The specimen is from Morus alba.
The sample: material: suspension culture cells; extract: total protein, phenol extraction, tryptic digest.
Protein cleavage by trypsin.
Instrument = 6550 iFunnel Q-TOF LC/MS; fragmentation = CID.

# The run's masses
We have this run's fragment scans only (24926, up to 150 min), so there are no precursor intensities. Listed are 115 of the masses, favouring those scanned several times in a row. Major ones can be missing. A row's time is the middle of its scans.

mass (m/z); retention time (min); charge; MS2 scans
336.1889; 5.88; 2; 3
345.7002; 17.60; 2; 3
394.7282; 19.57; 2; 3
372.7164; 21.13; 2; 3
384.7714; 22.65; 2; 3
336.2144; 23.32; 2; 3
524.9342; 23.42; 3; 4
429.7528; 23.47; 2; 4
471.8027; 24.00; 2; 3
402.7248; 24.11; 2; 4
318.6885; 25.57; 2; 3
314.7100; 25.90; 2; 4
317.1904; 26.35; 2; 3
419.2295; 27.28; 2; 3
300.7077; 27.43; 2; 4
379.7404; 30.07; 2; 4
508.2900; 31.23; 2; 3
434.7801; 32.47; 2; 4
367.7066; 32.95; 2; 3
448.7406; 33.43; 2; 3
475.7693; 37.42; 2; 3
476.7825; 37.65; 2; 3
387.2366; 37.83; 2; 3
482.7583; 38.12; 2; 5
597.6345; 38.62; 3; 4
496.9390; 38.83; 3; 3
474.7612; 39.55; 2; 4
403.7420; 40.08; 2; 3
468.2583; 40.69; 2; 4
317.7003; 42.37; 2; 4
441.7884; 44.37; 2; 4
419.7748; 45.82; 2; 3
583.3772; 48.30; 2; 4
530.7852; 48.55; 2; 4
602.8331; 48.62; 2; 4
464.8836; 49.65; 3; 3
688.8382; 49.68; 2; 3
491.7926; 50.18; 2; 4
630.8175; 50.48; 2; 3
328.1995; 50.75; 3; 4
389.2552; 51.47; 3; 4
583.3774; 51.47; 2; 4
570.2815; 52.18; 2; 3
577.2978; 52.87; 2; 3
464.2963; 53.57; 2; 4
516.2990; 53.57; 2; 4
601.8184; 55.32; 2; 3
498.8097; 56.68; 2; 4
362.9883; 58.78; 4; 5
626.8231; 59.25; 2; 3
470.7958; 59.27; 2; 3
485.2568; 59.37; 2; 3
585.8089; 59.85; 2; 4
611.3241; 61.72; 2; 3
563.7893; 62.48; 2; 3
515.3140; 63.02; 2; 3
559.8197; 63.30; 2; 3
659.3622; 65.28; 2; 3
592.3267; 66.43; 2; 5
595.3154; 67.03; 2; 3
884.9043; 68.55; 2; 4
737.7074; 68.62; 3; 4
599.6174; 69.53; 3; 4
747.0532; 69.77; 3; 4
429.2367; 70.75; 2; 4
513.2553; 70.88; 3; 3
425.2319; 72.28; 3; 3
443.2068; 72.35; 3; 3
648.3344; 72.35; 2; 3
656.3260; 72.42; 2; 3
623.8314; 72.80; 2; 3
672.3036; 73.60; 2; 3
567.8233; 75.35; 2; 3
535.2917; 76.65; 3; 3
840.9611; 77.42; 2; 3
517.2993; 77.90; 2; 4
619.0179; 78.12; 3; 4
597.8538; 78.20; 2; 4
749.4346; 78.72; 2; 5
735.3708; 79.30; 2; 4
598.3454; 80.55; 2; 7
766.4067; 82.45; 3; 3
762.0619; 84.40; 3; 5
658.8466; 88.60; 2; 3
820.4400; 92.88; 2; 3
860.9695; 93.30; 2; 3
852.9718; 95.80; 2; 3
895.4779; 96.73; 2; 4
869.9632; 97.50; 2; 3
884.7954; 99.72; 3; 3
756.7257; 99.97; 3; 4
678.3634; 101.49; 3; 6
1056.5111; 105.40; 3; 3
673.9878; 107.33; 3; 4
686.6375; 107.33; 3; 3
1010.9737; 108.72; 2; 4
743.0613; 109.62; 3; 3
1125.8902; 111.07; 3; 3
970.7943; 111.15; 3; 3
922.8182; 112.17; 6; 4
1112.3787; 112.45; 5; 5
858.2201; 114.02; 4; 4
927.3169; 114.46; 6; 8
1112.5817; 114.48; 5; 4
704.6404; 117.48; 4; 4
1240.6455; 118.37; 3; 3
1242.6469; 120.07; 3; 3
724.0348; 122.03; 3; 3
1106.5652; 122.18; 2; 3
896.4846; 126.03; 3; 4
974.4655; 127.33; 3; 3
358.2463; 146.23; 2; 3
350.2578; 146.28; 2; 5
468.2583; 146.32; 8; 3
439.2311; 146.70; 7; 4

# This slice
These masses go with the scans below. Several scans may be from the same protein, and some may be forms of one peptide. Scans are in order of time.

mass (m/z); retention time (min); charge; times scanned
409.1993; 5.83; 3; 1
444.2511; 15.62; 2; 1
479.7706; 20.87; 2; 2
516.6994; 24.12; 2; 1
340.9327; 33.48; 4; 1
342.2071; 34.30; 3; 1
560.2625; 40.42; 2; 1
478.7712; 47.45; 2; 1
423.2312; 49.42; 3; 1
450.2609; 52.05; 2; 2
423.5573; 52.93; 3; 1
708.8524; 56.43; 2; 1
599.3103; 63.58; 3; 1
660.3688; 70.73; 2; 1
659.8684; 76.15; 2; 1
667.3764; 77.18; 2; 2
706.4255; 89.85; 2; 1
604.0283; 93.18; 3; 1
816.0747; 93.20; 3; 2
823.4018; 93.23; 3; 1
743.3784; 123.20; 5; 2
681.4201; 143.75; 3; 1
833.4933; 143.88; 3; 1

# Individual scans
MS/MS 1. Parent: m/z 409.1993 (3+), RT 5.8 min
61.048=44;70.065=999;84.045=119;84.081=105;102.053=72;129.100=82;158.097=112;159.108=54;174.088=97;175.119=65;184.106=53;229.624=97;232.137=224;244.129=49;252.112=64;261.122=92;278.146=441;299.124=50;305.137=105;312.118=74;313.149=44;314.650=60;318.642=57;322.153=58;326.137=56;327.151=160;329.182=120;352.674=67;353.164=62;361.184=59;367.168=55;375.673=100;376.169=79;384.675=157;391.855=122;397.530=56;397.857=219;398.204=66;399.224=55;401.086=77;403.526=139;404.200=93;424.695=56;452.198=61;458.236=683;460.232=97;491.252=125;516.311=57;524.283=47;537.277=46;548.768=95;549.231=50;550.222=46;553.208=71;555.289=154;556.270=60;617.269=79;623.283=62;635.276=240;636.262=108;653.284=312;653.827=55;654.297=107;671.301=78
Match: EDKPNSPPEGR 99%
Protein: L-ascorbate peroxidase (APX, A0A2P1EDR3, Morus alba)
Peak assignments: 70.065 (imm(P)), 84.045 (imm(E-H2O)), 84.081 (imm(K-NH3)), 175.119 (y1), 229.624 (y4^2+), 232.137 (y2), 244.129 (int. DK), 278.146 (y5^2+), 313.149 (y6-NH3^2+), 327.151 (b6-H2O^2+), 361.184 (y3), 375.673 (b7-H2O^2+), 376.169 (b7-NH3^2+), 384.675 (b7^2+), 403.526 (prec-NH3^3+), 424.695 (b8-NH3^2+), 458.236 (y4), 491.252 (y9^2+), 537.277 (y5-H2O), 548.768 (y10^2+), 555.289 (y5), 653.284 (b6-H2O), 671.301 (b6)

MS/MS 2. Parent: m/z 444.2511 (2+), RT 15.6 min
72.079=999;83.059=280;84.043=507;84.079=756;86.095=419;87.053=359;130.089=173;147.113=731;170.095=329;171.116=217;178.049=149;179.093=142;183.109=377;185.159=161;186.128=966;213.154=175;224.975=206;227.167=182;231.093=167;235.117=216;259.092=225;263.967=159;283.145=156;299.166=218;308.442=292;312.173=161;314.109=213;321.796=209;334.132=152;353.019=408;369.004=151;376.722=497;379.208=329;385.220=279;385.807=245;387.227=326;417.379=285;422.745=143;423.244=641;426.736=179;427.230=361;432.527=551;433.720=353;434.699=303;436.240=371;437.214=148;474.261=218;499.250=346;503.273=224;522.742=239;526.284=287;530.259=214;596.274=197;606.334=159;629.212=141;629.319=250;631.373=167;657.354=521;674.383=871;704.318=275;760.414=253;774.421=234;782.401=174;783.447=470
Match: NVK(carb)NLEK 90%
Protein: 40S ribosomal protein S20-2 (L484_014113, W9RZK8, Morus notabilis)
Peak assignments: 72.079 (imm(V)), 84.043 (imm(E-H2O)), 86.095 (imm(L/I)), 147.113 (y1), 385.220 (b3), 387.227 (y6^2+), 503.273 (y4), 657.354 (y5-NH3), 674.383 (y5)

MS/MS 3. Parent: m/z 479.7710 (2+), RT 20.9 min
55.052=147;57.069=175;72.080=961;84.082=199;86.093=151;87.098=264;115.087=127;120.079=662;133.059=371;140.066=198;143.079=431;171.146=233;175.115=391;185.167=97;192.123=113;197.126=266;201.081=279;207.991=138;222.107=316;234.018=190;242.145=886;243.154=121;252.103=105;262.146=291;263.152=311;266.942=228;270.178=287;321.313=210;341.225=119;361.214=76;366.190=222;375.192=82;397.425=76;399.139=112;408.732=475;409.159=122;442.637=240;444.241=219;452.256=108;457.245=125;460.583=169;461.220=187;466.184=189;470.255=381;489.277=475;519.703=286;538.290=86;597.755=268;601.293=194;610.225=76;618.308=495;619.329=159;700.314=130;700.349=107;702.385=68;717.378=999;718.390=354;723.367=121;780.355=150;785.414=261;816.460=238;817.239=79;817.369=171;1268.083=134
Match: AAVVEQVSR 99%
Protein: 1-aminocyclopropane-1-carboxylate oxidase-1-like protein (L484_004435, W9S808, Morus notabilis)
Peak assignments: 72.080 (imm(V)), 115.087 (a2), 143.079 (b2), 175.115 (y1), 242.145 (b3), 262.146 (y2), 270.178 (int. AVV), 341.225 (b4), 361.214 (y3), 408.732 (y7^2+), 444.241 (y8^2+), 452.256 (b5-H2O), 470.255 (b5), 489.277 (y4), 601.293 (y5-NH3), 618.308 (y5), 700.349 (y6-NH3), 717.378 (y6), 816.460 (y7)

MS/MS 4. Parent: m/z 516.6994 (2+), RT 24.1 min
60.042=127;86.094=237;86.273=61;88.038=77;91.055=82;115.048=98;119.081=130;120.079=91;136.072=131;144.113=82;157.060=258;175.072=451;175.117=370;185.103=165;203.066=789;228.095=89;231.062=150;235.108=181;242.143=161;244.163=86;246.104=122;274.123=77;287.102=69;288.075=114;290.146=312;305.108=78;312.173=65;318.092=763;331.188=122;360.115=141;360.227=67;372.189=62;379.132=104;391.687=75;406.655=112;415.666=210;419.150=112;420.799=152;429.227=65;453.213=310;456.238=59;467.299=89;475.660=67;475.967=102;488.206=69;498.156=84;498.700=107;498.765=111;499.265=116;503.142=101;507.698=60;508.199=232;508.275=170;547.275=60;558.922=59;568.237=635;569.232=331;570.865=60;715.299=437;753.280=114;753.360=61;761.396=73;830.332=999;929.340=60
Match: SDDFDYDR 99%
Protein: Pro-resilin (L484_013569, W9QPR4, Morus notabilis)
Peak assignments: 88.038 (imm(D)), 120.079 (imm(F)), 175.072 (a2), 175.117 (y1), 203.066 (b2), 231.062 (int. DD), 290.146 (y2), 318.092 (b3), 415.666 (y6^2+), 453.213 (y3), 507.698 (prec-H2O^2+), 568.237 (y4), 715.299 (y5), 830.332 (y6)

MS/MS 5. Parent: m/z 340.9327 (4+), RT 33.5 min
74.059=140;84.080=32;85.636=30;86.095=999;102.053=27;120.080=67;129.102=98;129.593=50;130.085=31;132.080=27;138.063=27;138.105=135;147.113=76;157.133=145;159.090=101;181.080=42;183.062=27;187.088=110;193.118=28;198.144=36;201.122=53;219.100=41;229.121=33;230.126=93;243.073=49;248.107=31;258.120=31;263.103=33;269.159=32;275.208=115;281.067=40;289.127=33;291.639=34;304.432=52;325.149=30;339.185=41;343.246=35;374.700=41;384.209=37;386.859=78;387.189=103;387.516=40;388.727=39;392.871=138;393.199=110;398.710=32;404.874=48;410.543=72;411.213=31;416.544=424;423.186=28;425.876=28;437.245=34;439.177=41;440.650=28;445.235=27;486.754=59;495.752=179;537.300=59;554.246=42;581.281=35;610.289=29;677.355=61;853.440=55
Match: LAWHSAGTFDKK 99%
Protein: L-ascorbate peroxidase (APX, A0A2P1EDR3, Morus alba)
Peak assignments: 74.059 (y1^2+), 84.080 (imm(K-NH3)), 86.095 (imm(L/I)), 120.080 (imm(F)), 129.102 (y1-H2O), 129.593 (y2-NH3^2+), 130.085 (y1-NH3), 138.105 (y2^2+), 147.113 (y1), 157.133 (a2), 159.090 (imm(W)), 263.103 (int. FD), 269.159 (y4^2+), 275.208 (y2), 339.185 (y6-H2O^2+), 374.700 (y7-H2O^2+), 392.871 (y10^3+), 416.544 (y11^3+), 486.754 (y9-H2O^2+), 495.752 (y9^2+), 537.300 (y4), 677.355 (y6-H2O), 853.440 (y8)

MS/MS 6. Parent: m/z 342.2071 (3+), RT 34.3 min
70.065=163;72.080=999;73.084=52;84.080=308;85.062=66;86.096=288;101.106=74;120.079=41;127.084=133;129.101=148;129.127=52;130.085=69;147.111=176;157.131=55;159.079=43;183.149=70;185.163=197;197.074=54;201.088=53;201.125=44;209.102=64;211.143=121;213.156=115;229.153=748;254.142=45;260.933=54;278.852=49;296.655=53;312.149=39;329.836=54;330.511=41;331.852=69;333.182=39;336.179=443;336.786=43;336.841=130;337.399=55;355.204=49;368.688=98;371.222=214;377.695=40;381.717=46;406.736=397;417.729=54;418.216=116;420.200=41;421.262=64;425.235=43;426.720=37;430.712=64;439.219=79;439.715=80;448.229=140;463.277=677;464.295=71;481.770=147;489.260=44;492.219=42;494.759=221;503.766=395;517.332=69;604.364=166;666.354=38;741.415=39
Match: VLAHSGLSLK 90%
Protein: phosphoribosylformylglycinamidine cyclo-ligase (L484_004901, W9R3S0, Morus notabilis)
Peak assignments: 72.080 (imm(V)), 73.084 (imm(V) 13C), 84.080 (imm(K-NH3)), 86.096 (imm(L/I)), 101.106 (imm(K)), 129.101 (y1-H2O), 130.085 (y1-NH3), 147.111 (y1), 185.163 (a2), 213.156 (b2), 371.222 (y7^2+), 406.736 (y8^2+), 421.262 (b4), 463.277 (y9^2+), 517.332 (y5), 604.364 (y6), 741.415 (y7)

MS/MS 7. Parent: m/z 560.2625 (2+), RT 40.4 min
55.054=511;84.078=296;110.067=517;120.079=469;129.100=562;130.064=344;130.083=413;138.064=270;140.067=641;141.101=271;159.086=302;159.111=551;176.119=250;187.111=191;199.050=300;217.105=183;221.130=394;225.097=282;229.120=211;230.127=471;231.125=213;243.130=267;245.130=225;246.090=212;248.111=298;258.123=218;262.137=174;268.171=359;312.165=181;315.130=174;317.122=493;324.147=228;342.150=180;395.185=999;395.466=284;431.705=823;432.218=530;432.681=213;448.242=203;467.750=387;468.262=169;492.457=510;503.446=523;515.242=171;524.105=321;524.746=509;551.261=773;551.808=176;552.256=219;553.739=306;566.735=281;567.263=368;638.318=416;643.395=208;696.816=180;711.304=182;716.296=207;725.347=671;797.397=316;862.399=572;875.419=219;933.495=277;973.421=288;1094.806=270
Match: AWHSAGTFDK 99%
Protein: L-ascorbate peroxidase (APX, A0A2P1EDR3, Morus alba)
Peak assignments: 120.079 (imm(F)), 230.127 (a2), 258.123 (b2), 262.137 (y2), 395.185 (b3), 431.705 (y8^2+), 524.746 (y9^2+), 551.261 (prec-H2O^2+), 638.318 (y6), 725.347 (y7), 862.399 (y8), 973.421 (b9)

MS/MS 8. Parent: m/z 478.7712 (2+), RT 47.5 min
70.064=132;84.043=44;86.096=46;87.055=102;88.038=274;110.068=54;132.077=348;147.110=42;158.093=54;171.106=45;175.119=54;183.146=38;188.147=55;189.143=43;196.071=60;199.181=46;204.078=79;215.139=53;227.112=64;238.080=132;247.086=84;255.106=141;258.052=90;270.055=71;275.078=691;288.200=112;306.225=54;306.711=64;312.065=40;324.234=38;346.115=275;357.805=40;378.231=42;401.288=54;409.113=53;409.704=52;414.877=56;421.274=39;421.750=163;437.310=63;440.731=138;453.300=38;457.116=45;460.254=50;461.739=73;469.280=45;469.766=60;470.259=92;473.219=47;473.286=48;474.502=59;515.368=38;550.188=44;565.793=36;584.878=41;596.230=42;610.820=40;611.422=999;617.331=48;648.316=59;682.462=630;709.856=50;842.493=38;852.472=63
Match: NC(cam)APLILR 99%
Protein: L-ascorbate peroxidase (APX, A0A2P1EDR3, Morus alba)
Peak assignments: 70.064 (imm(P)), 86.096 (imm(L/I)), 87.055 (a1), 158.093 (y1-NH3), 175.119 (y1), 247.086 (a2), 258.052 (b2-NH3), 275.078 (b2), 288.200 (y2), 346.115 (b3), 401.288 (y3), 421.750 (y7^2+), 437.310 (int. PLIL), 469.766 (prec-H2O^2+), 470.259 (prec-NH3^2+), 611.422 (y5), 682.462 (y6), 842.493 (y7)

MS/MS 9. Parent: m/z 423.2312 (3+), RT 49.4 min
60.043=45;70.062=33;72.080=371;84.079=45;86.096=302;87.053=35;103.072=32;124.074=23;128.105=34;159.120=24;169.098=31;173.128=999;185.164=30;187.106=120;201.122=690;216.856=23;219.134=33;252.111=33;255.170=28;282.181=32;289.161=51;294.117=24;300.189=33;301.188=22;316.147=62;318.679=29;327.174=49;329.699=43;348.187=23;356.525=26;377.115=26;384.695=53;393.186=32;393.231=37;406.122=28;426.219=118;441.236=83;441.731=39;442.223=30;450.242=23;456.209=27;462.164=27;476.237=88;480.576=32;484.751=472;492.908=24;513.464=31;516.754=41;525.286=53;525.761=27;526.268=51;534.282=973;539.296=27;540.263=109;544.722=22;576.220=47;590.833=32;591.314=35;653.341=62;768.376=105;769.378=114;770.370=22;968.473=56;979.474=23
Match: SLVSLDLNHNR 99%
Protein: Polygalacturonase inhibitor (L484_028058, W9SID6, Morus notabilis)
Peak assignments: 60.043 (imm(S)), 72.080 (imm(V)), 86.096 (imm(L/I)), 169.098 (int. VS-H2O), 173.128 (a2), 187.106 (int. VS), 201.122 (b2), 282.181 (b3-H2O), 289.161 (y2), 300.189 (b3), 316.147 (int. SLD), 327.174 (y5^2+), 356.525 (y9^3+), 384.695 (y6^2+), 426.219 (y3), 441.236 (y7^2+), 476.237 (y8-NH3^2+), 484.751 (y8^2+), 525.286 (y9-H2O^2+), 525.761 (y9-NH3^2+), 534.282 (y9^2+), 540.263 (y4), 590.833 (y10^2+), 653.341 (y5), 768.376 (y6), 968.473 (y8)

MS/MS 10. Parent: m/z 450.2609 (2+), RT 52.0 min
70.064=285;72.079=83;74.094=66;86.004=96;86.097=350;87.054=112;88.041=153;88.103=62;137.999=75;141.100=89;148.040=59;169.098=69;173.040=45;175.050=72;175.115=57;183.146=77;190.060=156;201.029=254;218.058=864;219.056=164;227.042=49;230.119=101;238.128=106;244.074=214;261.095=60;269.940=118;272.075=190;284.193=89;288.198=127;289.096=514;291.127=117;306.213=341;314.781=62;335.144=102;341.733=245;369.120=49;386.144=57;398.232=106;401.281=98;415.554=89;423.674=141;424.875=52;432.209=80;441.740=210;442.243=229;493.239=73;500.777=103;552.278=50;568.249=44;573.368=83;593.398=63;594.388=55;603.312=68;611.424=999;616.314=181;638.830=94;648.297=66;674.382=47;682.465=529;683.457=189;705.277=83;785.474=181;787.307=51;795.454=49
Against scan 8, the neutral mass is about 57.02 Da lighter. Recurring here: that scan's y2, y3, y5 and y6. Moved by the same mass: scan 8's b2 to 218.058, b3 to 289.096, y7 to 785.474.
Match: NCAPLILR 98%
Protein: L-ascorbate peroxidase (APX, A0A2P1EDR3, Morus alba)
Peak assignments: 70.064 (imm(P)), 86.097 (imm(L/I)), 87.054 (a1), 141.100 (int. AP-CO), 169.098 (int. AP), 201.029 (b2-NH3), 218.058 (b2), 272.075 (b3-NH3), 288.198 (y2), 289.096 (b3), 306.213 (y5^2+), 341.733 (y6^2+), 369.120 (b4-NH3), 386.144 (b4), 401.281 (y3), 441.740 (prec-NH3^2+), 442.243 (prec-NH3^2+ 13C), 594.388 (y5-NH3), 611.424 (y5), 682.465 (y6), 785.474 (y7)

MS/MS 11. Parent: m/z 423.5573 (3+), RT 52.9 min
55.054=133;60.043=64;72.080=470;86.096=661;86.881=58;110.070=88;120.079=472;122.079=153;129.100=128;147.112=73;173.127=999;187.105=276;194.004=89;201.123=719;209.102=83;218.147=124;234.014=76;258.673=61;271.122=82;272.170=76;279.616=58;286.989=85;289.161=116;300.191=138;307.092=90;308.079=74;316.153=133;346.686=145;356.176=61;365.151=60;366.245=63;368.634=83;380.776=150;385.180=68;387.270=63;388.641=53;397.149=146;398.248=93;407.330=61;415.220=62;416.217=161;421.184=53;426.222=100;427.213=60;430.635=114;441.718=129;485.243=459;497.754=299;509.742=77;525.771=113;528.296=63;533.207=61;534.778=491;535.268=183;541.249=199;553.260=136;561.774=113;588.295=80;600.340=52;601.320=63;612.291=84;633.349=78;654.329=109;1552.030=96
Relative to scan 9, this peptide measures about 0.98 Da heavier. Recurring here: scan 9's b2, b3, y2 and y3. Moved by the same mass, divided by the ion's charge: that scan's y4 to 541.249, y5 to 654.329, y6^2+ to 385.180, y7^2+ to 441.718, y8^2+ to 485.243.
Match: SLVSLDLN(deam)HNR 95%
Protein: Polygalacturonase inhibitor (L484_028058, W9SID6, Morus notabilis)
Peak assignments: 60.043 (a1), 72.080 (imm(V)), 86.096 (imm(L/I)), 110.070 (imm(H)), 173.127 (a2), 201.123 (b2), 271.122 (y4^2+), 289.161 (y2), 300.191 (b3), 385.180 (y6^2+), 415.220 (int. VSLD), 426.222 (y3), 441.718 (y7^2+), 485.243 (y8^2+), 525.771 (y9-H2O^2+), 534.778 (y9^2+), 541.249 (y4), 654.329 (y5)

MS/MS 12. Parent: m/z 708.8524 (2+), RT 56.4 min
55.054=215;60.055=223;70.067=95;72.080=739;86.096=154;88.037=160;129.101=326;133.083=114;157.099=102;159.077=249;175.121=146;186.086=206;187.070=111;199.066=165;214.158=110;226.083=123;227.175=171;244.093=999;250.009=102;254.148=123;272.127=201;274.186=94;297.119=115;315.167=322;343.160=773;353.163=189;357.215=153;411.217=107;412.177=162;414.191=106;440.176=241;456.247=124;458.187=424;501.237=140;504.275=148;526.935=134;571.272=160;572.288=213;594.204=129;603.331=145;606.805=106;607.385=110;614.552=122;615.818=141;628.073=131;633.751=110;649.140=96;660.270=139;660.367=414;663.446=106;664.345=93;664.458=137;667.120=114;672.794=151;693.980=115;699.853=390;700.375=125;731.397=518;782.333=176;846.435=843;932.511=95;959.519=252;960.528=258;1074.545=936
Match: DAGVDIDAGSELVR 99%
Protein: phosphoribosylformylglycinamidine cyclo-ligase (L484_004901, W9R3S0, Morus notabilis)
Peak assignments: 72.080 (imm(V)), 86.096 (imm(L/I)), 129.101 (int. GV-CO), 157.099 (int. GV), 159.077 (a2), 175.121 (y1), 187.070 (b2), 226.083 (b3-H2O), 244.093 (b3), 274.186 (y2), 315.167 (a4), 343.160 (b4), 440.176 (b5-H2O), 458.187 (b5), 571.272 (b6), 606.805 (y12-H2O^2+), 615.818 (y12^2+), 660.367 (y6), 699.853 (prec-H2O^2+), 731.397 (y7), 846.435 (y8), 959.519 (y9), 960.528 (y9 13C), 1074.545 (y10)

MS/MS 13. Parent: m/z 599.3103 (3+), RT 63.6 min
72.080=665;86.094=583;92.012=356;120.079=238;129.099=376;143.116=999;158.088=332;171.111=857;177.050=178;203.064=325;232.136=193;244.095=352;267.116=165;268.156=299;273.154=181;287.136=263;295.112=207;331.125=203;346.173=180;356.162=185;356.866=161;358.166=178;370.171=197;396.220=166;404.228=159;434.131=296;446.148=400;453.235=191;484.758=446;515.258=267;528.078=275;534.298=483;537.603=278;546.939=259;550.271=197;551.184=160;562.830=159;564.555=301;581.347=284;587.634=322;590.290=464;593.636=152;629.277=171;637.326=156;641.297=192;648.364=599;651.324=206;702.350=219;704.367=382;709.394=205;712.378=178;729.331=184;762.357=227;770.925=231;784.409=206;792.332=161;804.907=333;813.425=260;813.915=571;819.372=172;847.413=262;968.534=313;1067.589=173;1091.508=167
Match: GLSDQDIVALSGGHTLGR 35%
Protein: L-ascorbate peroxidase (APX, A0A2P1EDR3, Morus alba), if the peptide is right
Peak assignments: 72.080 (imm(V)), 86.094 (imm(L/I)), 143.116 (a2), 158.088 (y1-NH3), 171.111 (b2), 232.136 (y2), 331.125 (int. SDQ), 446.148 (int. SDQD), 484.758 (y10^2+), 534.298 (y11^2+), 593.636 (prec-NH3^3+), 648.364 (y13^2+), 712.378 (y14^2+), 729.331 (b7), 784.409 (y8), 804.907 (y16-NH3^2+), 813.425 (y16^2+), 968.534 (y10), 1067.589 (y11)

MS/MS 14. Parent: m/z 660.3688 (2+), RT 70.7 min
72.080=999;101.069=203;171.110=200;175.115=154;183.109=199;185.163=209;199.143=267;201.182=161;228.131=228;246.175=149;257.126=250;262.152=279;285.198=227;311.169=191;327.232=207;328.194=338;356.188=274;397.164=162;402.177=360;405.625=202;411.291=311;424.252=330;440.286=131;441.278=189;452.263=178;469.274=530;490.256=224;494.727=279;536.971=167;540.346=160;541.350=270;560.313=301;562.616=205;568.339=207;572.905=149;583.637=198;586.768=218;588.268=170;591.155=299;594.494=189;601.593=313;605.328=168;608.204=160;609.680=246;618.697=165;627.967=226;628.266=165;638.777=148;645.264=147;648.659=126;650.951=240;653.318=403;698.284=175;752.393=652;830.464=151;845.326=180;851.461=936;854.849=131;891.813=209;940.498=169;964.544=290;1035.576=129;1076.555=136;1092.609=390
Match: GAVGALVVYDISR 99%
Protein: Ras-related protein RABA5c (L484_015836, W9RDQ1, Morus notabilis)
Peak assignments: 72.080 (imm(V)), 101.069 (a2), 175.115 (y1), 228.131 (b3), 262.152 (y2), 328.194 (a5), 356.188 (b5), 441.278 (a6), 469.274 (b6), 490.256 (y4), 540.346 (a7), 568.339 (b7), 653.318 (y5), 752.393 (y6), 830.464 (b9), 851.461 (y7), 964.544 (y8), 1035.576 (y9), 1092.609 (y10)

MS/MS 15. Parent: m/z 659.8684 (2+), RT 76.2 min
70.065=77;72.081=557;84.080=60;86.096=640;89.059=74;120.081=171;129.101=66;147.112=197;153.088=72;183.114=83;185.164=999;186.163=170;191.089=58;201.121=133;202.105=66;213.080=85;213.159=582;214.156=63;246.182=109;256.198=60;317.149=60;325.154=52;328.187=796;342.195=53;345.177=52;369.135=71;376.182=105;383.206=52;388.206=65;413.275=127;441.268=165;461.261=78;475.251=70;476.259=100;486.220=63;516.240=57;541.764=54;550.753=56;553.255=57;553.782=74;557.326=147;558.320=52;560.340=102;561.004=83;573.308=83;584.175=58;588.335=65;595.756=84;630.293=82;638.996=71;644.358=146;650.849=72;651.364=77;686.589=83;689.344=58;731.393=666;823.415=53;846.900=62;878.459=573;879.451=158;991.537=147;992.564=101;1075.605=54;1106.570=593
Match: VIDLFSSPDVVK 99%
Protein: 40S ribosomal protein S20-2 (L484_014113, W9RZK8, Morus notabilis)
Peak assignments: 70.065 (imm(P)), 72.081 (imm(V)), 84.080 (imm(K-NH3)), 86.096 (imm(L/I)), 120.081 (imm(F)), 129.101 (y1-H2O), 147.112 (y1), 185.164 (a2), 213.159 (b2), 246.182 (y2), 328.187 (b3), 413.275 (a4), 441.268 (b4), 553.782 (y10^2+), 557.326 (y5), 560.340 (a5), 588.335 (b5), 644.358 (y6), 650.849 (prec-H2O^2+), 731.393 (y7), 878.459 (y8), 991.537 (y9), 1106.570 (y10)

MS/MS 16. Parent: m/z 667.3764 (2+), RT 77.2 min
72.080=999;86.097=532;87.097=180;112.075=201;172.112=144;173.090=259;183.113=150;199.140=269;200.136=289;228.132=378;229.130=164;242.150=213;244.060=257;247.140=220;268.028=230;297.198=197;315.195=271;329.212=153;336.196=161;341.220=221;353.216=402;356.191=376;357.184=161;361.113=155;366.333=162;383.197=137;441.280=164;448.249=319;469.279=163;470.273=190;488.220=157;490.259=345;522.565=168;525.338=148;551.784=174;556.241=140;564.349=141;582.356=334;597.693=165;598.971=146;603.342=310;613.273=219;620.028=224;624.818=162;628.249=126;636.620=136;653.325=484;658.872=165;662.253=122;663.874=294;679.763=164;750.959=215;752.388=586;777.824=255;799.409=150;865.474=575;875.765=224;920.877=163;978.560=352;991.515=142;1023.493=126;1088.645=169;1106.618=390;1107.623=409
Match: unidentified

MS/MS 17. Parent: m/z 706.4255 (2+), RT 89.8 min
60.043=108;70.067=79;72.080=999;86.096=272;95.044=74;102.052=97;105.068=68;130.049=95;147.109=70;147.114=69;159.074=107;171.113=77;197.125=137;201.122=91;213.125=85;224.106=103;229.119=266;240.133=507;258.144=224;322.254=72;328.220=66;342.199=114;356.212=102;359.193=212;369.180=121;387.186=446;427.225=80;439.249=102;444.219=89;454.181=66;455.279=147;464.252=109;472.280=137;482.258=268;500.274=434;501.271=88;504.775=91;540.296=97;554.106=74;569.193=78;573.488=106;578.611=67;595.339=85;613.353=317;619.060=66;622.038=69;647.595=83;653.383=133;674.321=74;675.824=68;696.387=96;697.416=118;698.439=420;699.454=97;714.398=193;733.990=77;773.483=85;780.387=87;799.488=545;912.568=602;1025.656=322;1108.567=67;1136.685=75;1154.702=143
Match: GTVEIITPVELIK 99%
Protein: 60S acidic ribosomal protein P0 (L484_026391, W9R644, Morus notabilis)
Peak assignments: 70.067 (imm(P)), 72.080 (imm(V)), 86.096 (imm(L/I)), 147.114 (y1), 159.074 (b2), 201.122 (int. TV), 229.119 (int. VE), 240.133 (b3-H2O), 258.144 (b3), 328.220 (int. IIT), 342.199 (int. VEI), 359.193 (a4), 369.180 (b4-H2O), 387.186 (b4), 482.258 (b5-H2O), 500.274 (b5), 595.339 (b6-H2O), 613.353 (b6), 696.387 (b7-H2O), 697.416 (prec-H2O^2+), 698.439 (y6), 714.398 (b7), 799.488 (y7), 912.568 (y8), 1025.656 (y9), 1136.685 (y10-H2O), 1154.702 (y10)

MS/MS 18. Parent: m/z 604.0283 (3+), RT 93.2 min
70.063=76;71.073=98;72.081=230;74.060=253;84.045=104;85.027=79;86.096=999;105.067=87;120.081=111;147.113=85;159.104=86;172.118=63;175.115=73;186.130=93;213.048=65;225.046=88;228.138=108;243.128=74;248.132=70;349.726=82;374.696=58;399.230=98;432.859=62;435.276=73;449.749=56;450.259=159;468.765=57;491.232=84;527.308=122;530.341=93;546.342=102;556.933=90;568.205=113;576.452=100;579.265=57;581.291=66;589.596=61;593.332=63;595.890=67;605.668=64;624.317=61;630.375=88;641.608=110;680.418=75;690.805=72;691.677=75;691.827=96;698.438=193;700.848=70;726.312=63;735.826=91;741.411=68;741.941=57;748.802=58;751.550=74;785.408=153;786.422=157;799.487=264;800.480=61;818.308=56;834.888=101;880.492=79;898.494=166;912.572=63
Match: INK(carb)GTVEIITPVELIK 30%; else (carb)-INKGTVEIITPVELIK 5%
Protein: 60S acidic ribosomal protein P0 (L484_026391, W9R644, Morus notabilis), if the peptide is right
Peak assignments, taking the likeliest candidate: 70.063 (imm(P)), 72.081 (imm(V)), 74.060 (y1^2+), 84.045 (imm(E-H2O)), 86.096 (imm(L/I)), 147.113 (y1), 228.138 (b2), 349.726 (y6^2+), 399.230 (b3), 449.749 (b8^2+), 680.418 (y6-H2O), 698.438 (y6), 785.408 (b7), 799.487 (y7), 880.492 (b8-H2O), 898.494 (b8), 912.572 (y8)

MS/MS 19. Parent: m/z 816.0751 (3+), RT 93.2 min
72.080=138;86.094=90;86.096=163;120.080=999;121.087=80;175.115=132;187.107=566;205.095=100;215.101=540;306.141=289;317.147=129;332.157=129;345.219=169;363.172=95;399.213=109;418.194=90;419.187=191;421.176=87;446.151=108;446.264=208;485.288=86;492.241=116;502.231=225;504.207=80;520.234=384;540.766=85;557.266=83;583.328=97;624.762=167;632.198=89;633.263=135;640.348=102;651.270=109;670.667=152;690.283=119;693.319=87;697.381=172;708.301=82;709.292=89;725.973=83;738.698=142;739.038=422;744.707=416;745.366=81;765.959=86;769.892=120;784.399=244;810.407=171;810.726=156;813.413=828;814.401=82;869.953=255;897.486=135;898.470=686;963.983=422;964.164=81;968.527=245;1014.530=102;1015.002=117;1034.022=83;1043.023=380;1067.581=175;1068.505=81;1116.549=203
Match: DVFGTMGLSDQDIVALSGGHTLGR 99%
Protein: L-ascorbate peroxidase (APX, A0A2P1EDR3, Morus alba)
Peak assignments: 72.080 (imm(V)), 86.096 (imm(L/I)), 120.080 (imm(F)), 175.115 (y1), 187.107 (a2), 205.095 (int. FG), 215.101 (b2), 306.141 (int. FGT), 345.219 (y3), 419.187 (b4), 446.151 (int. SDQD), 446.264 (y4), 492.241 (a5), 502.231 (b5-H2O), 520.234 (b5), 583.328 (y5), 633.263 (b6-H2O), 640.348 (y6), 651.270 (b6), 690.283 (b7-H2O), 697.381 (y7), 708.301 (b7), 744.707 (y22^3+), 769.892 (y15^2+), 784.399 (y8), 810.407 (prec-NH3^3+), 813.413 (y16^2+), 869.953 (y17^2+), 897.486 (y9), 898.470 (y18^2+), 963.983 (y19^2+), 968.527 (y10), 1014.530 (y20^2+), 1034.022 (y21-H2O^2+), 1043.023 (y21^2+), 1067.581 (y11), 1116.549 (y22^2+)

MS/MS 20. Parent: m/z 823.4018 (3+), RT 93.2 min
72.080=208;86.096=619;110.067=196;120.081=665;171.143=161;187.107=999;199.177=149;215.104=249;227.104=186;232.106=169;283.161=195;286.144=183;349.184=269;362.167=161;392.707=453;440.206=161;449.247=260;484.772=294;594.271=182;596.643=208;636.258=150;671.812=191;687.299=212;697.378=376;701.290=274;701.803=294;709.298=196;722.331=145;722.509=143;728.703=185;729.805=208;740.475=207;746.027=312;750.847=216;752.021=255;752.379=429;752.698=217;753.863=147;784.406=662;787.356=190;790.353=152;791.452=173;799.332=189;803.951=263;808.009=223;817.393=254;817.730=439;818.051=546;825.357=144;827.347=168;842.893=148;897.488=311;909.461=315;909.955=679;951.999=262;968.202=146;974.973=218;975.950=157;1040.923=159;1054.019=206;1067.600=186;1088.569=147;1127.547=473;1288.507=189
Match: DVFGTMGLSDQDIVALSGGHTLGR + a sodium ion in place of a proton (+21.982 Da) (site open) 40%
Protein: L-ascorbate peroxidase (APX, A0A2P1EDR3, Morus alba), if the peptide is right
Peak assignments: 72.080 (imm(V)), 86.096 (imm(L/I)), 120.081 (imm(F)), 187.107 (a2), 215.104 (b2), 283.161 (y5-H2O^2+), 349.184 (y7^2+), 362.167 (b3), 392.707 (y8^2+), 449.247 (y9^2+), 484.772 (y10^2+), 697.378 (y7), 784.406 (y8), 817.393 (prec-H2O^3+), 817.730 (prec-NH3^3+), 897.488 (y9), 909.461 (y18^2+), 909.955 (y18^2+ 13C), 974.973 (y19^2+), 1054.019 (y21^2+), 1067.600 (y11), 1127.547 (y22^2+), 1288.507 (b12)

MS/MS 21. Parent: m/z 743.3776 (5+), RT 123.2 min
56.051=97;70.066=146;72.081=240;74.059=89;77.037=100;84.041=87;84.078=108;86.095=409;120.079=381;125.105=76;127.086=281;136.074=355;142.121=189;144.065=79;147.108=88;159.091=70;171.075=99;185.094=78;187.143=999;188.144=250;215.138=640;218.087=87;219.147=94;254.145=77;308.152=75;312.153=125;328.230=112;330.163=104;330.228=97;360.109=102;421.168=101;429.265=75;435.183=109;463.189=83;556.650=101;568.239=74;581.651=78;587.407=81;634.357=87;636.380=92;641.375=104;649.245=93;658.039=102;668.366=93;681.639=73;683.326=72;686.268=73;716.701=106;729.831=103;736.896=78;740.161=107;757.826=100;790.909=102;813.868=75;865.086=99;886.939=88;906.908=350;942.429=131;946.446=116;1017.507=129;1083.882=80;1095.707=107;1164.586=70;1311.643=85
Match: TLLTDPIFRPLVEK(carb)YAADEDAFFADYAEAHLK 35%
Protein: L-ascorbate peroxidase (APX, A0A2P1EDR3, Morus alba), if the peptide is right
Peak assignments: 70.066 (imm(P)), 72.081 (imm(V)), 86.095 (imm(L/I)), 120.079 (imm(F)), 136.074 (imm(Y)), 187.143 (a2), 215.138 (b2), 429.265 (b4), 634.357 (b16^3+), 658.039 (b17^3+), 668.366 (y6), 683.326 (y12-NH3^2+), 813.868 (y14^2+), 906.908 (y16^2+), 942.429 (y17^2+), 946.446 (y8), 1017.507 (y9), 1164.586 (y10), 1311.643 (y11)

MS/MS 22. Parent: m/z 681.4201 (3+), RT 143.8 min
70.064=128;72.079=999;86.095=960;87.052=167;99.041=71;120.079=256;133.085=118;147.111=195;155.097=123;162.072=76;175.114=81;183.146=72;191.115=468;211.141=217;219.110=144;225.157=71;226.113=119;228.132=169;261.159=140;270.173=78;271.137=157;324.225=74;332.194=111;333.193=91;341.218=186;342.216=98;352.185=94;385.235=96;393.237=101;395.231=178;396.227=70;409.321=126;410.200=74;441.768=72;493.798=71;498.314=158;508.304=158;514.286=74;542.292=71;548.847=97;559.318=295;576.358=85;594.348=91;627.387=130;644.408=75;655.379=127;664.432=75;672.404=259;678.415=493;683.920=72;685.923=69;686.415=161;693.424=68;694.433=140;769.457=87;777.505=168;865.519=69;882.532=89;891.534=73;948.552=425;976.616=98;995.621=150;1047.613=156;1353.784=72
Match: AFLNLIPLLVGNVGLIFTK 99%
Protein: 60S acidic ribosomal protein P0 (L484_026391, W9R644, Morus notabilis)
Peak assignments: 70.064 (imm(P)), 72.079 (imm(V)), 86.095 (imm(L/I)), 120.079 (imm(F)), 147.111 (y1), 183.146 (int. IP-CO), 191.115 (a2), 211.141 (int. IP), 219.110 (b2), 228.132 (int. LN), 261.159 (int. FL), 271.137 (int. VGN), 324.225 (int. LIP), 332.194 (b3), 341.218 (int. LNL), 395.231 (y3), 508.304 (y4), 542.292 (b5-NH3), 559.318 (b5), 644.408 (a6), 655.379 (b6-NH3), 672.404 (b6), 678.415 (y6), 685.923 (y13^2+), 769.457 (b7), 865.519 (b8-NH3), 882.532 (b8), 891.534 (y8), 948.552 (y9), 995.621 (b9), 1047.613 (y10), 1353.784 (y13-NH3)

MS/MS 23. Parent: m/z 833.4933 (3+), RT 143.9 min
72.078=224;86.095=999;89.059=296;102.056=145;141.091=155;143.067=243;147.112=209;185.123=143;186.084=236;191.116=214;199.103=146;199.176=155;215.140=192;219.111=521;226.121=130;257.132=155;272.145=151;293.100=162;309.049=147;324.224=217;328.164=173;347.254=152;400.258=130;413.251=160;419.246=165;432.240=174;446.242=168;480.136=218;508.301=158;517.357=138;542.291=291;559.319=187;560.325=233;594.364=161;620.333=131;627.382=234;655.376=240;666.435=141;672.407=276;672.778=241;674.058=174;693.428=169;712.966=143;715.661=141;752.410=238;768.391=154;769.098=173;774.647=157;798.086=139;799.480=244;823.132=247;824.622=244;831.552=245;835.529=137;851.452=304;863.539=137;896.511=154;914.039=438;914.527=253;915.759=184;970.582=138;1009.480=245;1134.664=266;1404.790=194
Match: AFLNLIPLLVGNVGLIFTK(carb)GDLK 25%; else AFLNLIPLLVGNVGLIFTKGDLK(carb) 10%
Protein: 60S acidic ribosomal protein P0 (L484_026391, W9R644, Morus notabilis), if the peptide is right
Peak assignments, taking the likeliest candidate: 72.078 (imm(V)), 86.095 (imm(L/I)), 147.112 (y1), 191.116 (a2), 219.111 (b2), 432.240 (y4), 446.242 (b4), 542.291 (b5-NH3), 559.319 (b5), 594.364 (int. PLLVGN), 655.376 (b6-NH3), 672.407 (b6), 851.452 (y7), 914.039 (y17^2+), 970.582 (y18^2+), 1134.664 (y10), 1404.790 (y13)

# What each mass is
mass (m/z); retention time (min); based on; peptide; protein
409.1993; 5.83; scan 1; EDKPNSPPEGR; APX
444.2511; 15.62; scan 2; NVK(carb)NLEK; 40S ribosomal protein S20-2 (W9RZK8)
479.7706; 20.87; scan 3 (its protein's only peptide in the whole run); AAVVEQVSR; 1-aminocyclopropane-1-carboxylate oxidase-1-like protein (W9S808) (rests on one peptide)
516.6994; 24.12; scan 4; SDDFDYDR; Pro-resilin (W9QPR4)
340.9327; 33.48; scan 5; LAWHSAGTFDKK; APX
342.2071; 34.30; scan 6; VLAHSGLSLK; phosphoribosylformylglycinamidine cyclo-ligase (W9R3S0)
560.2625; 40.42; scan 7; AWHSAGTFDK; APX
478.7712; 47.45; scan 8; NC(cam)APLILR; APX
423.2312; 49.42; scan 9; SLVSLDLNHNR; Polygalacturonase inhibitor (W9SID6)
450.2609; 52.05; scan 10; NCAPLILR; APX
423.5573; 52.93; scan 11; SLVSLDLN(deam)HNR; Polygalacturonase inhibitor (W9SID6)
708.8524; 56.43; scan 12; DAGVDIDAGSELVR; phosphoribosylformylglycinamidine cyclo-ligase (W9R3S0)
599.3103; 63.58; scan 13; GLSDQDIVALSGGHTLGR (only a guess); APX, if the peptide is right
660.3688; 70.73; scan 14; GAVGALVVYDISR; Ras-related protein RABA5c (W9RDQ1)
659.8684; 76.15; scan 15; VIDLFSSPDVVK; 40S ribosomal protein S20-2 (W9RZK8)
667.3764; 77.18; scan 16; not assigned; -
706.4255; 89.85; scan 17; GTVEIITPVELIK; 60S acidic ribosomal protein P0 (W9R644)
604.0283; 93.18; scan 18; INK(carb)GTVEIITPVELIK (only a guess); 60S acidic ribosomal protein P0 (W9R644), if the peptide is right
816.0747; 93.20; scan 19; DVFGTMGLSDQDIVALSGGHTLGR; APX
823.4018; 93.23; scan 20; DVFGTMGLSDQDIVALSGGHTLGR, carrying a sodium ion in place of a proton (+21.982 Da) at an undetermined site (only a guess); APX, if the peptide is right
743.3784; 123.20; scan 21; TLLTDPIFRPLVEK(carb)YAADEDAFFADYAEAHLK (only a guess); APX, if the peptide is right
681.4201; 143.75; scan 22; AFLNLIPLLVGNVGLIFTK; 60S acidic ribosomal protein P0 (W9R644)
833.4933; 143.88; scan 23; AFLNLIPLLVGNVGLIFTK(carb)GDLK (only a guess); 60S acidic ribosomal protein P0 (W9R644), if the peptide is right

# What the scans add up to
- Scans 1, 5, 7, 8, 10 and 19: 5 peptides of L-ascorbate peroxidase (APX, A0A2P1EDR3, Morus alba). These scans cover residues 31-50, 120-130 and 143-166 of its 249 residues. Scans 13, 20 and 21 may belong here too.
- Scans 2 and 15: 2 peptides of 40S ribosomal protein S20-2 (L484_014113, W9RZK8, Morus notabilis). These scans cover residues 31-37 and 91-102 of its 122 residues.
- Scans 6 and 12: 2 peptides of phosphoribosylformylglycinamidine cyclo-ligase (L484_004901, W9R3S0, Morus notabilis). These scans cover residues 61-74 and 237-246 of its 426 residues.
- Scans 17 and 22: 2 peptides of 60S acidic ribosomal protein P0 (L484_026391, W9R644, Morus notabilis). These scans cover residues 77-95 and 153-165 of its 320 residues. Scans 18 and 23 may belong here too.